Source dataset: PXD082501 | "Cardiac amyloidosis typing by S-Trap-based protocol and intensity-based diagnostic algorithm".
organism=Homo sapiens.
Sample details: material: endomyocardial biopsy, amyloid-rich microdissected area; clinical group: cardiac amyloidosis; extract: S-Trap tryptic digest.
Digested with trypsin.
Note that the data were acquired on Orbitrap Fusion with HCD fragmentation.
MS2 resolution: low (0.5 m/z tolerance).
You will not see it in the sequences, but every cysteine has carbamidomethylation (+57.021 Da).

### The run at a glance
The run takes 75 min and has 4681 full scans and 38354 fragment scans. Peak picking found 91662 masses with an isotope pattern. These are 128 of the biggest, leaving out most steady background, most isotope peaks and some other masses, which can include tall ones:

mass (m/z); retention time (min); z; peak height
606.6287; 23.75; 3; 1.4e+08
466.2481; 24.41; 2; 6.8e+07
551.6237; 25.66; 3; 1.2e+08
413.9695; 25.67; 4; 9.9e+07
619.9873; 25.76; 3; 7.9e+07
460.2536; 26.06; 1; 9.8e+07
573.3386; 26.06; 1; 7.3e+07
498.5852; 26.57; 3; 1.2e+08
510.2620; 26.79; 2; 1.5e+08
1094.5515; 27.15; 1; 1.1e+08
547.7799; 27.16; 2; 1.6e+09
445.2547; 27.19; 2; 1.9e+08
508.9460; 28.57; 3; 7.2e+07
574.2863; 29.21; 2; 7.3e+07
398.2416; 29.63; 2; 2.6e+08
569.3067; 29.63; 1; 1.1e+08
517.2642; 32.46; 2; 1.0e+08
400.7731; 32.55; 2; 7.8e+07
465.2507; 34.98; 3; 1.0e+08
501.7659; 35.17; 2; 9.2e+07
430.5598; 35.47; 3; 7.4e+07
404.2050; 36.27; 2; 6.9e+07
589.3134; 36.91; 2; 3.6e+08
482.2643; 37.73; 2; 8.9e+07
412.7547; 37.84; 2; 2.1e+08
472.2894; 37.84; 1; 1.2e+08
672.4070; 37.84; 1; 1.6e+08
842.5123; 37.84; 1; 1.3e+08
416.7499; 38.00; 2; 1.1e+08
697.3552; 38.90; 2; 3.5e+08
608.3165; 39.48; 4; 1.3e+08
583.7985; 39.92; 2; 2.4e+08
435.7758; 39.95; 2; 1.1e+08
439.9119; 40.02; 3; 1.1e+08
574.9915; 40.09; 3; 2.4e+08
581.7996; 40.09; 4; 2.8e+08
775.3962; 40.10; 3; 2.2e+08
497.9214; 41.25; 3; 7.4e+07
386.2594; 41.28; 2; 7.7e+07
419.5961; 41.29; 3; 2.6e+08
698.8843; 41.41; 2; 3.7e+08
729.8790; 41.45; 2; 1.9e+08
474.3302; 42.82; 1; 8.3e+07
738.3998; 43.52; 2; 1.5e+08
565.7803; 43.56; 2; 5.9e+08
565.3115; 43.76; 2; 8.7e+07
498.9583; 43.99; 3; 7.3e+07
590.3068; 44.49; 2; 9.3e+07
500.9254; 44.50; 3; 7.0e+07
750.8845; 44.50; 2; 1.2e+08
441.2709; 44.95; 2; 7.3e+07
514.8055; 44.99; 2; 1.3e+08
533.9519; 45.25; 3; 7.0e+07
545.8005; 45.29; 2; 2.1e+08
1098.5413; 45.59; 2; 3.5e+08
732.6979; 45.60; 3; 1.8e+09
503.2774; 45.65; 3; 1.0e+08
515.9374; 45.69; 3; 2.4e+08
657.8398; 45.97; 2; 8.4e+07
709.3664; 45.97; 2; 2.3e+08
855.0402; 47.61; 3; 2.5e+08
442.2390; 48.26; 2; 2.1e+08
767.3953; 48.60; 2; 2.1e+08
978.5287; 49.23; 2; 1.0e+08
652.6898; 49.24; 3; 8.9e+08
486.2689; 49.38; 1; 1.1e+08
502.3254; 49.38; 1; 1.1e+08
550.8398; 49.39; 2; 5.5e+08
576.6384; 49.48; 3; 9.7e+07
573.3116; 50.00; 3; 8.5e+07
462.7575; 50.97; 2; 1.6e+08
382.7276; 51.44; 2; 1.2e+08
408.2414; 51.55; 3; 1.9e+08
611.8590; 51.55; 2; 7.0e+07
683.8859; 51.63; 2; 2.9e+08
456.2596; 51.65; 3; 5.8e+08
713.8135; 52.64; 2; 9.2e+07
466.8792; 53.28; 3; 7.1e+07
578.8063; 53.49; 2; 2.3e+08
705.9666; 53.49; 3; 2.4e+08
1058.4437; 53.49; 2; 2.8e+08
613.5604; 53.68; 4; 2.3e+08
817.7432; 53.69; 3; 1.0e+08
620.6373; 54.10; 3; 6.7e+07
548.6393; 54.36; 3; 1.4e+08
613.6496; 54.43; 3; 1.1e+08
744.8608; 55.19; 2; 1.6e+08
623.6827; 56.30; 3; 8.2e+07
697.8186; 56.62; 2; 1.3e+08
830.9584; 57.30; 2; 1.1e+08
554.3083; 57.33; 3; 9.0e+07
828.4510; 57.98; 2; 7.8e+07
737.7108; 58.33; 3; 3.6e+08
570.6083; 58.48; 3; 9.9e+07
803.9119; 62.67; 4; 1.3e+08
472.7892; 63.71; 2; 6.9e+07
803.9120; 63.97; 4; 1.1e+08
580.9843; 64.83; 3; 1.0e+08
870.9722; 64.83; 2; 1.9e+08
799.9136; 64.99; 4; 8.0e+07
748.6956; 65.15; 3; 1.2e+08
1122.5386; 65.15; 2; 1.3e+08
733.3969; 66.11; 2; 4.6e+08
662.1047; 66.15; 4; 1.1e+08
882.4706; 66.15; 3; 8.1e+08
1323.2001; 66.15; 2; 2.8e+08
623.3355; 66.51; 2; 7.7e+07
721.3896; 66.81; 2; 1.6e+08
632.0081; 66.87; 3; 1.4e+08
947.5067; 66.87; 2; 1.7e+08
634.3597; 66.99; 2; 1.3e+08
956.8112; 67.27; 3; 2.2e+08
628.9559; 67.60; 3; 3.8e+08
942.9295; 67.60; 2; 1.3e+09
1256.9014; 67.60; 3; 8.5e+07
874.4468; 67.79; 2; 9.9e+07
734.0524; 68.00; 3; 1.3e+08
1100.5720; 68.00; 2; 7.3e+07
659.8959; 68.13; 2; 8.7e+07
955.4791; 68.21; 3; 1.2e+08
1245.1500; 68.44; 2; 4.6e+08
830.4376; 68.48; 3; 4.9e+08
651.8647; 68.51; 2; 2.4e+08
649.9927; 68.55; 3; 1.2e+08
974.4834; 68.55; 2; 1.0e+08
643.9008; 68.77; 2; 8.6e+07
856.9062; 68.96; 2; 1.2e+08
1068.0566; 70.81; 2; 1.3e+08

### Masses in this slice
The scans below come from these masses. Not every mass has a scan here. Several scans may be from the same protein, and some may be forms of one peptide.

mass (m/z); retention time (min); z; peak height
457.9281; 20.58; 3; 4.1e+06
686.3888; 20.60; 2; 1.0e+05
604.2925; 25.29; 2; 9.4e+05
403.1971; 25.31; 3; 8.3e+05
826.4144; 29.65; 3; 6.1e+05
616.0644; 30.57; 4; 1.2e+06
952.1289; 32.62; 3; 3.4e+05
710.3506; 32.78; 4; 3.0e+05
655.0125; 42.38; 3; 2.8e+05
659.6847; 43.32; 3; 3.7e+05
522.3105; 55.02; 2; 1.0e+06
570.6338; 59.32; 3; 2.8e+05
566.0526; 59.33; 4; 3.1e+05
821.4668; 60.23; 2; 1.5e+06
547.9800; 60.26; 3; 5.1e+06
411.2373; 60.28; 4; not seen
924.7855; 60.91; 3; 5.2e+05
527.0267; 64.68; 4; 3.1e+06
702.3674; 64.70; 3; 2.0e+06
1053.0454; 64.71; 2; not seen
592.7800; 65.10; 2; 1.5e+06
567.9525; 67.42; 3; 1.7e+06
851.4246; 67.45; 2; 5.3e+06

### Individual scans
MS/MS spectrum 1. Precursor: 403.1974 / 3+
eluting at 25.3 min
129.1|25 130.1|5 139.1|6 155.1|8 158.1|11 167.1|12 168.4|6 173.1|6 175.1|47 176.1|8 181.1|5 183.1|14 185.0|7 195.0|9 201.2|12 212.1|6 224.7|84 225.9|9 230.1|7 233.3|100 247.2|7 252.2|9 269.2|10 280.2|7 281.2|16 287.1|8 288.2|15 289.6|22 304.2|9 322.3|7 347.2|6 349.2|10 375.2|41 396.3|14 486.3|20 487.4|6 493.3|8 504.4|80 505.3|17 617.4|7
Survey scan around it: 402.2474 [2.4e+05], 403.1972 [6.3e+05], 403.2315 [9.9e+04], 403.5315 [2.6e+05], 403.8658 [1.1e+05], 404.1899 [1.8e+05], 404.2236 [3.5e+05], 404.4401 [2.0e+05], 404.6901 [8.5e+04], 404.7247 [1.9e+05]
Peak labels: 158.1 -> y1-NH3+ or b3++ | 173.1 -> a2+ | 175.1 -> y1+ | 183.1 -> b2-H2O+ | 201.2 -> b2+ | 287.1 -> a3+ | 288.2 -> y2+ | 375.2 -> y3+ | 486.3 -> y4-H2O+ | 487.4 -> y4-H2O+ iso1 | 504.4 -> y4+ or y8++
Ranking:
1. SLNQNM(ox)ESLR (confidence 98%)
Source protein: Spectrin alpha chain, erythrocytic 1 (SPTA1, P02549)

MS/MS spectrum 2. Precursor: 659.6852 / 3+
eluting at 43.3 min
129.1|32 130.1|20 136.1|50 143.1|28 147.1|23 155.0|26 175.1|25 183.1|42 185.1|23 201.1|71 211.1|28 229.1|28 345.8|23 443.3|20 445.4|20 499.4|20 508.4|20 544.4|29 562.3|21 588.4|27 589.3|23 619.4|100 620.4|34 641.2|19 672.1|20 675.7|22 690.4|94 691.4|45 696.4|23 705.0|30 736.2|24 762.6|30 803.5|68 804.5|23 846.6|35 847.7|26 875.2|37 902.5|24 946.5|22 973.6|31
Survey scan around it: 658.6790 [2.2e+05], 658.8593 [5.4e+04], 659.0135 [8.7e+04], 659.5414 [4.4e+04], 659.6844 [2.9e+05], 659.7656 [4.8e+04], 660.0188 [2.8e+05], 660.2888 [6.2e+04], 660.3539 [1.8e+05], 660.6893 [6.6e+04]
Peak labels: 129.1 -> y1-H2O+ | 136.1 -> immonium Y | 147.1 -> y1+ | 201.1 -> a2+ | 211.1 -> b2-H2O+ | 229.1 -> b2+ | 345.8 -> y7++ | 544.4 -> y5-H2O+ | 562.3 -> y5+ | 619.4 -> y6+ | 620.4 -> y6+ iso1 | 641.2 -> y13++ | 690.4 -> y7+ | 691.4 -> y7+ iso1 | 705.0 -> y14++ | 736.2 -> b8-H2O+ | 762.6 -> y15++ | 803.5 -> y8+ | 804.5 -> y8+ iso1 | 846.6 -> y17++ | 875.2 -> y18++ | 902.5 -> y9+ | 973.6 -> y10+
Ranking:
1. EVGPADQGSYAVIAGSSK(me)VK (confidence 85%)
Source protein: Myosin-binding protein C, cardiac-type (MYBPC3, Q14896)

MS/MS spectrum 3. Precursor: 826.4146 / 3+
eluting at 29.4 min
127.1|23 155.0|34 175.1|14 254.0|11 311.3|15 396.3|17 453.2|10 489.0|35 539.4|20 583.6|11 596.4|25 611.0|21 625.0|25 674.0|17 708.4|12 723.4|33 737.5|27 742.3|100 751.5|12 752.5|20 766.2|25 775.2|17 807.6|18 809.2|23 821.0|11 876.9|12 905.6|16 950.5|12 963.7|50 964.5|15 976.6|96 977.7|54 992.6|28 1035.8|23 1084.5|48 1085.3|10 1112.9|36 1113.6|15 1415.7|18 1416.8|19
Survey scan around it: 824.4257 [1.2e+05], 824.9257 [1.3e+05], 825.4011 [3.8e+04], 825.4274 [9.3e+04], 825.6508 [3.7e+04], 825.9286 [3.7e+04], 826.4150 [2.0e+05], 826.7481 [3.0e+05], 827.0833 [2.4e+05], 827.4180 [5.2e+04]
Peak labels: 127.1 -> a2+ | 155.0 -> b2+ | 175.1 -> y1+ | 311.3 -> b4+ or y3-H2O+ | 489.0 -> y10++ | 539.4 -> y5+ | 596.4 -> y6+ | 611.0 -> b14++ | 674.0 -> b16-H2O++ | 708.4 -> y15++ | 723.4 -> y23+++ | 742.3 -> y24+++ or b17-H2O++ | 751.5 -> b17++ | 766.2 -> y16++ | 775.2 -> y25+++ | 963.7 -> y20++ | 976.6 -> y10+ | 977.7 -> y10+ iso1 | 1035.8 -> y22++ | 1084.5 -> y23++ | 1112.9 -> y24++ | 1113.6 -> y11+ | 1415.7 -> y15+ | 1416.8 -> y15+ iso1
Ranking:
1. GPVGPSGPP(ox)GKDGTSGHP(ox)GPIGPP(ox)GPR (confidence 60%)
Source protein: Collagen alpha-1(III) chain (COL3A1, P02461), if the peptide is right

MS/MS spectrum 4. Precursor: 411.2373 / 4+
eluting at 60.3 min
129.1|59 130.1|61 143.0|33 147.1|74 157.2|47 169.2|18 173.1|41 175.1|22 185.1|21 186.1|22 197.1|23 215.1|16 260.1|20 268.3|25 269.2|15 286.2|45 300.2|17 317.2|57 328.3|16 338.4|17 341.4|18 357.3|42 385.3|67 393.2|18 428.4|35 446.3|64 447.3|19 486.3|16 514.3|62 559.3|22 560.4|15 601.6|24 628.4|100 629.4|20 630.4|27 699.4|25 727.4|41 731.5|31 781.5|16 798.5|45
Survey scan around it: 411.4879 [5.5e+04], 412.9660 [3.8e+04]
Peak labels: 129.1 -> a1+ or y1-H2O+ | 147.1 -> y1+ | 260.1 -> y2+ | 268.3 -> b2-H2O+ | 286.2 -> b2+ | 317.2 -> y3+ | 357.3 -> a3+ | 385.3 -> b3+ | 446.3 -> y4+ | 447.3 -> y4+ iso1 | 486.3 -> a4+ | 514.3 -> b4+ | 559.3 -> y5+ | 628.4 -> b5+ | 630.4 -> y6+ | 699.4 -> a6+ | 727.4 -> b6+ | 731.5 -> y7+ | 798.5 -> b7+
Ranking:
1. REVENVAITALEGLK (confidence 99%)
Source protein: Creatine kinase S-type, mitochondrial (CKMT2, P17540)

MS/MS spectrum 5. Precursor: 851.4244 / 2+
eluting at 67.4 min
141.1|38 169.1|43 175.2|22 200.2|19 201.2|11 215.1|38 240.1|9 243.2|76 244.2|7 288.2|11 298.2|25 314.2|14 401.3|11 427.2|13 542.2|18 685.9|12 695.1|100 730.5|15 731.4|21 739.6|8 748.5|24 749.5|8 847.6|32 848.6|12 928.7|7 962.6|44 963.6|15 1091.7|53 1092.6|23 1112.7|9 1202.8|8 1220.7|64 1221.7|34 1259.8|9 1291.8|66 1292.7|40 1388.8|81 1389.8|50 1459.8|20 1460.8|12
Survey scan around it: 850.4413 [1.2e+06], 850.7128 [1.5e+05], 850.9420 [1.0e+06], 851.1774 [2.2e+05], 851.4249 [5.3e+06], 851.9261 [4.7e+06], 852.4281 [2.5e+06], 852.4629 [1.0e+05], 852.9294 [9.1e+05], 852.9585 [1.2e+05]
Peak labels: 175.2 -> y1+ | 215.1 -> a2+ | 243.2 -> b2+ | 288.2 -> y2+ | 314.2 -> b3+ | 401.3 -> y3+ | 685.9 -> y11-H2O++ | 695.1 -> y11++ | 730.5 -> y5-H2O+ or y12++ | 731.4 -> y5-NH3+ | 748.5 -> y5+ | 749.5 -> y5+ iso1 | 847.6 -> y6+ | 848.6 -> y6+ iso1 | 962.6 -> y7+ | 963.6 -> y7+ iso1 | 1091.7 -> y8+ | 1092.6 -> y8+ iso1 | 1202.8 -> y9-H2O+ | 1220.7 -> y9+ | 1221.7 -> y9+ iso1 | 1291.8 -> y10+ | 1292.7 -> y10+ iso1 | 1388.8 -> y11+ | 1389.8 -> y11+ iso1 | 1459.8 -> y12+ | 1460.8 -> y12+ iso1
Ranking:
1. LEAPAEEDVW(diox)EILR (confidence 85%)
Source protein: Myosin-binding protein C, cardiac-type (MYBPC3, Q14896)

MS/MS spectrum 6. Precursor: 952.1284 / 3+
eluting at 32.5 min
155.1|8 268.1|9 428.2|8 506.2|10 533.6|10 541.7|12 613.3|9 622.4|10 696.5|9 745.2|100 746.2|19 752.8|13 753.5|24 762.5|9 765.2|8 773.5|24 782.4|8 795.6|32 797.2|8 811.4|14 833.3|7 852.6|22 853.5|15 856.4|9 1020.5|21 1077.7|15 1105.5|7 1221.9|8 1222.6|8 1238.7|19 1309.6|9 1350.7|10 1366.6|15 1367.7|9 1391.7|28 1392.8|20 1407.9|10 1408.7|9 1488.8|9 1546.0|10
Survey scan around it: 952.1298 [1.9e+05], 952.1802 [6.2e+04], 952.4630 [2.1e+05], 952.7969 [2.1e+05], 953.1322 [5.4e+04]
Peak labels: none
Ranking: not identified

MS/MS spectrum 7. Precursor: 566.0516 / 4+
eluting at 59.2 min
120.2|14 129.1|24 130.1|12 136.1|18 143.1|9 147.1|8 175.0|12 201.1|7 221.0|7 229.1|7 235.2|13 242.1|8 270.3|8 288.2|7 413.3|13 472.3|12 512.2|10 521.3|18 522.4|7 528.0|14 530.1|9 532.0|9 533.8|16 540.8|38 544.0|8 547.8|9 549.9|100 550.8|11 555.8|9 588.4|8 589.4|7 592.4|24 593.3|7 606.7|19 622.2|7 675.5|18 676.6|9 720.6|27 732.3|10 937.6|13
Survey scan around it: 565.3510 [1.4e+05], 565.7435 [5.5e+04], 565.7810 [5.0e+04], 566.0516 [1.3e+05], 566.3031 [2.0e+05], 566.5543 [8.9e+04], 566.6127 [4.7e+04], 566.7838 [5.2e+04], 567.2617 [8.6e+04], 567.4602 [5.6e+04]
Peak labels: 120.2 -> immonium F | 129.1 -> a1+ or y1-H2O+ | 147.1 -> y1+ | 242.1 -> a2+ | 270.3 -> b2+ | 413.3 -> b7++ | 472.3 -> b4+ | 521.3 -> b9++ | 540.8 -> b10-H2O++ | 549.9 -> b10++ | 588.4 -> y5+ | 606.7 -> b11++ | 675.5 -> y6+ | 676.6 -> y6+ iso1 | 720.6 -> b13++ | 937.6 -> y8+ or b17++
Ranking:
1. RISDSHEDTGILDFSSLLKK (confidence 99%)
Source protein: Myosin-binding protein C, cardiac-type (MYBPC3, Q14896)

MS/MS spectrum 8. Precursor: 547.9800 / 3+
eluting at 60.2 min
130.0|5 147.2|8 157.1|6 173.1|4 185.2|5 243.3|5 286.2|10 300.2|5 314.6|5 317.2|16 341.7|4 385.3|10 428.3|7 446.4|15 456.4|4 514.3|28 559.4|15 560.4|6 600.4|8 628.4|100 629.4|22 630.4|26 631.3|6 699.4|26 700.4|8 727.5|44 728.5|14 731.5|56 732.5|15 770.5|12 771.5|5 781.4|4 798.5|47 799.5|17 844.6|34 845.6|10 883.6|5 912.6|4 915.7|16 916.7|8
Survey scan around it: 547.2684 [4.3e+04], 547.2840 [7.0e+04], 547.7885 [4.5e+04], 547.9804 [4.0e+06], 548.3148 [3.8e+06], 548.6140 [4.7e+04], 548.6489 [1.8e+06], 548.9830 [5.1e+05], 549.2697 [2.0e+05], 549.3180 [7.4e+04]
The same neutral mass as scan 4, at another charge and at about the same time. The peaks in common include that scan's b6+, b7+, y1+, y3+, y4+, y5+, y6+ and y7+.
Peak labels: 147.2 -> y1+ | 243.3 -> y2-NH3+ | 286.2 -> b2+ | 300.2 -> y3-NH3+ | 317.2 -> y3+ | 385.3 -> b3+ | 428.3 -> y4-H2O+ | 446.4 -> y4+ | 456.4 -> b8++ | 514.3 -> b4+ | 559.4 -> y5+ | 560.4 -> y5+ iso1 | 600.4 -> a5+ | 628.4 -> b5+ | 630.4 -> y6+ | 631.3 -> y6+ iso1 | 699.4 -> a6+ | 727.5 -> b6+ | 728.5 -> b6+ iso1 | 731.5 -> y7+ | 732.5 -> y7+ iso1 | 770.5 -> a7+ | 781.4 -> b7-NH3+ | 798.5 -> b7+ | 799.5 -> b7+ iso1 | 844.6 -> y8+ | 845.6 -> y8+ iso1 | 915.7 -> y9+ | 916.7 -> y9+ iso1
Ranking:
1. REVENVAITALEGLK (confidence 99%)
Source protein: Creatine kinase S-type, mitochondrial (CKMT2, P17540)

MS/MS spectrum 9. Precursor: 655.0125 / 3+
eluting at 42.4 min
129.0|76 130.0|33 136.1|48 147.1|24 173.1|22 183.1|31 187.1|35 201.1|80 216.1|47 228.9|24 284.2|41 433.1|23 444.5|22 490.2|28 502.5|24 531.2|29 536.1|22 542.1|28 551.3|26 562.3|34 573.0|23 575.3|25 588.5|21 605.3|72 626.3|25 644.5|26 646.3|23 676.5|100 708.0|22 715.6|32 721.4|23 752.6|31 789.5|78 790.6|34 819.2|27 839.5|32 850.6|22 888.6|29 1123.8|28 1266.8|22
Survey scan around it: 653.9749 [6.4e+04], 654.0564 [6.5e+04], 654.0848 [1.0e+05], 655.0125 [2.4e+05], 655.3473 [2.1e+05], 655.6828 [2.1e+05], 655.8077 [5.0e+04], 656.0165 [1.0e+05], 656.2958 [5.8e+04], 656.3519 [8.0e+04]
Against scan 2, this peptide measures about 14.02 Da lighter. Shared peaks include scan 2's y1+. Shifted by that mass, divided by the ion's charge: scan 2's y6+ to 605.3, y7+ to 676.5, y8+ to 789.5, y9+ to 888.6, y17++ to 839.5.
Peak labels: 129.0 -> y1-H2O+ | 136.1 -> immonium Y | 147.1 -> y1+ | 201.1 -> a2+ | 551.3 -> b6-H2O+ | 562.3 -> y11++ | 605.3 -> y6+ | 644.5 -> b13++ | 676.5 -> y7+ | 789.5 -> y8+ | 790.6 -> y8+ iso1 | 839.5 -> y17++ | 850.6 -> b18-H2O++ | 888.6 -> y9+ | 1266.8 -> y13+
Ranking:
1. EVGPADQGSYAVIAGSSKVK (confidence 99%)
Source protein: Myosin-binding protein C, cardiac-type (MYBPC3, Q14896)

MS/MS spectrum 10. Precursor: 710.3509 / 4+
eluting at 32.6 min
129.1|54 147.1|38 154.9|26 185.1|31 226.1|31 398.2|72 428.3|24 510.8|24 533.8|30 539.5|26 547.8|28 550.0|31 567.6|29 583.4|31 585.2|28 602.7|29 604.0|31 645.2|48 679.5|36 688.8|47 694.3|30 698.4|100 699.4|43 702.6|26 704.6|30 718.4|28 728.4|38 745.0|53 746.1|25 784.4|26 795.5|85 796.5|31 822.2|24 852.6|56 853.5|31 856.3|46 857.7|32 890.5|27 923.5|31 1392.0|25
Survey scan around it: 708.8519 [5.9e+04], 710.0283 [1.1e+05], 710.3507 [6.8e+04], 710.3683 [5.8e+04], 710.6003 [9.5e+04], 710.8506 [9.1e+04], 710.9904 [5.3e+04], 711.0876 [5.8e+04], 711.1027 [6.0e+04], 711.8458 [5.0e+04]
Peak labels: 129.1 -> b2+ | 147.1 -> y1+ | 398.2 -> y8++ | 428.3 -> b5+ | 510.8 -> y11++ | 533.8 -> b12++ | 539.5 -> y12++ | 585.2 -> y6+ | 698.4 -> y7+ | 699.4 -> y7+ iso1 | 745.0 -> y17++ | 795.5 -> y8+ | 796.5 -> y8+ iso1 | 852.6 -> y9+ | 853.5 -> y9+ iso1 | 856.3 -> b10+ | 923.5 -> y10+ | 1392.0 -> y16+
Ranking:
1. GAP(ox)GEKGEGGPP(ox)GVAGPP(ox)GGSGPAGPP(ox)GPQGVK (confidence 30%)
Source protein: Collagen alpha-1(III) chain (COL3A1, P02461), if the peptide is right

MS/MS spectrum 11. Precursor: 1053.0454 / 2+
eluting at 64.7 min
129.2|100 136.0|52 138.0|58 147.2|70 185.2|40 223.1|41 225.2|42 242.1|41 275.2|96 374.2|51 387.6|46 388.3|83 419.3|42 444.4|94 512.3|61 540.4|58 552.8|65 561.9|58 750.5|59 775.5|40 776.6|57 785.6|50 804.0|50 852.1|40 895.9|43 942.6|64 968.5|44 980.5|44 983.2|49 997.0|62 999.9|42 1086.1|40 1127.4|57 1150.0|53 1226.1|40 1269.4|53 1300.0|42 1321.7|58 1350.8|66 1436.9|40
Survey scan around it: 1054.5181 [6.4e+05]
Peak labels: 129.2 -> y1-H2O+ | 147.2 -> y1+ | 275.2 -> y2+ | 388.3 -> y3+ | 540.4 -> b5+ | 852.1 -> y15++ | 1321.7 -> y12+ | 1436.9 -> y13+
Ranking:
1. ISDSHEDTGILDFSSLLKK (confidence 99%)
Source protein: Myosin-binding protein C, cardiac-type (MYBPC3, Q14896)

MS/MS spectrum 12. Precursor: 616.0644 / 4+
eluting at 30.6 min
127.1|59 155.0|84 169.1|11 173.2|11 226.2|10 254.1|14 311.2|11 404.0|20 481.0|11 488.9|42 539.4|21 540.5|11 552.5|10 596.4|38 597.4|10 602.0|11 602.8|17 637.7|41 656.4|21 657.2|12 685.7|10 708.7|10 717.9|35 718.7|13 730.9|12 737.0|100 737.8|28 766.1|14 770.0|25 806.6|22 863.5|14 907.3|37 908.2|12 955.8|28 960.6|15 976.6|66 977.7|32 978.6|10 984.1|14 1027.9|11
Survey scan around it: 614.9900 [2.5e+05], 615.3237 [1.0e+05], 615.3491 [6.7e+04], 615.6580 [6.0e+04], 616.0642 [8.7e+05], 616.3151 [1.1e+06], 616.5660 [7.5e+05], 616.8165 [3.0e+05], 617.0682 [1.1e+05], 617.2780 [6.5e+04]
Peak labels: 127.1 -> a2+ | 155.0 -> b2+ | 226.2 -> a3+ | 254.1 -> b3+ or y2-H2O+ | 311.2 -> b4+ | 404.0 -> y8++ | 488.9 -> y10++ | 539.4 -> y5+ | 552.5 -> b13++ or b7+ | 596.4 -> y6+ | 597.4 -> y6+ iso1 | 602.8 -> b14++ | 637.7 -> y20+++ or b15-H2O++ | 656.4 -> y21+++ | 685.7 -> y22+++ | 708.7 -> y15++ | 717.9 -> y23+++ | 730.9 -> b25+++ or y24-H2O+++ | 737.0 -> y24+++ | 766.1 -> y16++ | 770.0 -> y25+++ | 806.6 -> y8+ | 863.5 -> y9+ | 907.3 -> y19++ | 955.8 -> y20++ | 976.6 -> y10+ | 977.7 -> y10+ iso1 | 984.1 -> y21++ | 1027.9 -> y22++
Ranking:
1. GPVGPSGPPGKDGTSGHP(ox)GPIGPP(ox)GPR (confidence 65%)
Source protein: Collagen alpha-1(III) chain (COL3A1, P02461), if the peptide is right

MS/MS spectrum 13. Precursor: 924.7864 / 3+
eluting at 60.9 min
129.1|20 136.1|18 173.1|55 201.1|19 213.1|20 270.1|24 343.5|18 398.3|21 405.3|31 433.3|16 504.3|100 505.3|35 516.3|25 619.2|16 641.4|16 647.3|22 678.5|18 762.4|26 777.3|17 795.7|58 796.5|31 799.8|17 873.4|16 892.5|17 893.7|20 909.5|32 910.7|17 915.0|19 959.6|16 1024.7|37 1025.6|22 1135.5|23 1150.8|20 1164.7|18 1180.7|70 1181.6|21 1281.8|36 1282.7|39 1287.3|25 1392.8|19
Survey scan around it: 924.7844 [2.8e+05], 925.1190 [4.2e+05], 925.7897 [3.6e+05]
Peak labels: 129.1 -> y1-H2O+ | 136.1 -> immonium Y | 173.1 -> a2+ | 201.1 -> b2+ | 398.3 -> y7++ | 504.3 -> y4+ | 505.3 -> y4+ iso1 | 641.4 -> y5+ or y12++ | 762.4 -> y14++ | 795.7 -> y7+ | 796.5 -> y7+ iso1 | 892.5 -> y8-NH3+ | 909.5 -> y8+ | 1024.7 -> y9+ | 1025.6 -> y9+ iso1 | 1180.7 -> y11+ | 1181.6 -> y11+ iso1 | 1281.8 -> y12+ | 1392.8 -> y13-NH3+
Ranking:
1. VTPN(deam)GYTLDQCIQTGVDNPGHPFIK (confidence 55%)
2. VTPNGYTLDQCIQTGVDN(deam)PGHPFIK (confidence 25%)
Same sequence; the site is what is uncertain.
Source protein: Creatine kinase S-type, mitochondrial (CKMT2, P17540), if the peptide is right

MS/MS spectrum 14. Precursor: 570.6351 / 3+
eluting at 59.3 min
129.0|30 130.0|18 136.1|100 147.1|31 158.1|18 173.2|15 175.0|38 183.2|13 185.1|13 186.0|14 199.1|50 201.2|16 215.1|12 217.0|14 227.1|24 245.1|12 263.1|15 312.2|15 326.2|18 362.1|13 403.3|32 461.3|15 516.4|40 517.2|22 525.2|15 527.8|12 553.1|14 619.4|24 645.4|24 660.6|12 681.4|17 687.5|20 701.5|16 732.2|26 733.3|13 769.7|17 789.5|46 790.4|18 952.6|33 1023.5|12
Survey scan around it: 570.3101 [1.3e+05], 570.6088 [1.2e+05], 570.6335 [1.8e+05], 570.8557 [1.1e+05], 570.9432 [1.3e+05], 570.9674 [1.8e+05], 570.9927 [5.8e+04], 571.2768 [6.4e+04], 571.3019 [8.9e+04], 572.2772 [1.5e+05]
Peak labels: 136.1 -> immonium Y | 158.1 -> y1-NH3+ | 175.0 -> y1+ | 199.1 -> a2+ | 227.1 -> b2+ | 326.2 -> b3+ | 403.3 -> y3+ | 461.3 -> b8++ | 516.4 -> y4+ | 645.4 -> y5+ | 687.5 -> b6+ | 789.5 -> y7+ | 790.4 -> y7+ iso1 | 952.6 -> y8+ | 1023.5 -> y9+
Ranking:
1. IIVVM(ox)DAYGSELVER (confidence 99%)
Source protein: Long-chain-fatty-acid--CoA ligase 1 (ACSL1, P33121)

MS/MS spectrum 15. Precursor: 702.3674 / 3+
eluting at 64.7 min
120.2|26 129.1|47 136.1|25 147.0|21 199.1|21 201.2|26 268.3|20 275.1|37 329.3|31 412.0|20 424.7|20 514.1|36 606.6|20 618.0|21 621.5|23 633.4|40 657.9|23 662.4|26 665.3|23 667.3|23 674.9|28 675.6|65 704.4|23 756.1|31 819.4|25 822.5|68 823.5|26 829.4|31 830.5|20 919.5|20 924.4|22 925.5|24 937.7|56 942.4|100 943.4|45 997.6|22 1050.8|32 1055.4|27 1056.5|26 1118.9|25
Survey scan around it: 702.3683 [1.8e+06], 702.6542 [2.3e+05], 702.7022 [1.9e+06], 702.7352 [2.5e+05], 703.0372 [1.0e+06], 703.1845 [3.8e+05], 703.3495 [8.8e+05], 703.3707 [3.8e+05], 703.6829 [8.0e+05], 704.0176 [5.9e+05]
Peak labels: 120.2 -> immonium F | 129.1 -> y1-H2O+ | 147.0 -> y1+ | 201.2 -> b2+ | 275.1 -> y2+ | 412.0 -> y7++ | 633.4 -> b12-H2O++ | 675.6 -> y6+ | 822.5 -> y7+ | 823.5 -> y7+ iso1 | 919.5 -> y8-H2O+ | 924.4 -> b9-H2O+ | 937.7 -> y8+ | 942.4 -> b9+ | 943.4 -> b9+ iso1 | 1050.8 -> y9+ | 1055.4 -> b10+
Ranking:
1. ISDSHEDTGILDFSSLLKK (confidence 90%)
Source protein: Myosin-binding protein C, cardiac-type (MYBPC3, Q14896)

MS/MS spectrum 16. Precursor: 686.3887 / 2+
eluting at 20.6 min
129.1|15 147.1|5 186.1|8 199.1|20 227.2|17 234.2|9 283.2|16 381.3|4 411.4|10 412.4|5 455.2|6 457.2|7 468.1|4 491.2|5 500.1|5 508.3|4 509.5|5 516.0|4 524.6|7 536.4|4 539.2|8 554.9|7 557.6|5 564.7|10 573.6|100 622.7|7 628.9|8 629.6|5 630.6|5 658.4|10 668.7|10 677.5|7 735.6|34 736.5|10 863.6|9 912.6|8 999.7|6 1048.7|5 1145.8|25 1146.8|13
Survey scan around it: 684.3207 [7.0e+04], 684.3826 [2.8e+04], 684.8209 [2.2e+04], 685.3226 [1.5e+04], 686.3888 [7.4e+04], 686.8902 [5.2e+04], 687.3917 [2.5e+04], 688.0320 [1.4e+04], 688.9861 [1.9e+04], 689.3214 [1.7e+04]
Peak labels: 129.1 -> y1-H2O+ | 147.1 -> y1+ | 199.1 -> a2+ | 227.2 -> b2+ | 234.2 -> y2+ | 491.2 -> b5-H2O+ | 509.5 -> b5+ | 516.0 -> y10-H2O++ | 564.7 -> y11-H2O++ | 573.6 -> y11++ | 628.9 -> y12-H2O++ | 677.5 -> parent-H2O++ | 735.6 -> y7+ | 736.5 -> y7+ iso1 | 863.6 -> y8+ | 1048.7 -> y10+ | 1145.8 -> y11+ | 1146.8 -> y11+ iso1
Ranking:
1. PEPGKKPVSAFSK (confidence 99%)
Source protein: Myosin-binding protein C, cardiac-type (MYBPC3, Q14896)

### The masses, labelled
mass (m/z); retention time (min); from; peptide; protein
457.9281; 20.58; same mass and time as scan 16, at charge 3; PEPGKKPVSAFSK; MYBPC3
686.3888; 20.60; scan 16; PEPGKKPVSAFSK; MYBPC3
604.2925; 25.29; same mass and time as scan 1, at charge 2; SLNQNM(ox)ESLR; SPTA1
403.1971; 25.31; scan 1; SLNQNM(ox)ESLR; SPTA1
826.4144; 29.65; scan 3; GPVGPSGPP(ox)GKDGTSGHP(ox)GPIGPP(ox)GPR (uncertain); COL3A1, if the peptide is right
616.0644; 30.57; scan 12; GPVGPSGPPGKDGTSGHP(ox)GPIGPP(ox)GPR (uncertain); COL3A1, if the peptide is right
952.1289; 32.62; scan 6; unknown; -
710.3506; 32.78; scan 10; GAP(ox)GEKGEGGPP(ox)GVAGPP(ox)GGSGPAGPP(ox)GPQGVK (only a guess); COL3A1, if the peptide is right
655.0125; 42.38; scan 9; EVGPADQGSYAVIAGSSKVK; MYBPC3
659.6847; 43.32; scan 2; EVGPADQGSYAVIAGSSK(me)VK; MYBPC3
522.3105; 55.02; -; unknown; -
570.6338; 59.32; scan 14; IIVVM(ox)DAYGSELVER; ACSL1
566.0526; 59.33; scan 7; RISDSHEDTGILDFSSLLKK; MYBPC3
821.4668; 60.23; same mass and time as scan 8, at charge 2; REVENVAITALEGLK; CKMT2
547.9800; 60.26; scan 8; REVENVAITALEGLK; CKMT2
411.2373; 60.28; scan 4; REVENVAITALEGLK; CKMT2
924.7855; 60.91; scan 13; VTPN(deam)GYTLDQCIQTGVDNPGHPFIK (uncertain); CKMT2, if the peptide is right
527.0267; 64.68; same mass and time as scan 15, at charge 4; ISDSHEDTGILDFSSLLKK; MYBPC3
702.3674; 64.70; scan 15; ISDSHEDTGILDFSSLLKK; MYBPC3
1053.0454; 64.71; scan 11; ISDSHEDTGILDFSSLLKK; MYBPC3
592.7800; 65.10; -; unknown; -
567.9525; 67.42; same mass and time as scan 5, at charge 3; LEAPAEEDVW(diox)EILR; MYBPC3
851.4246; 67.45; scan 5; LEAPAEEDVW(diox)EILR; MYBPC3

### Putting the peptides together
- Scans 2, 5, 7, 9, 11, 15 and 16: 5 peptides of Myosin-binding protein C, cardiac-type (MYBPC3, Q14896). These scans cover residues 2-14, 70-89, 282-301 and 313-326 of its 1274 residues.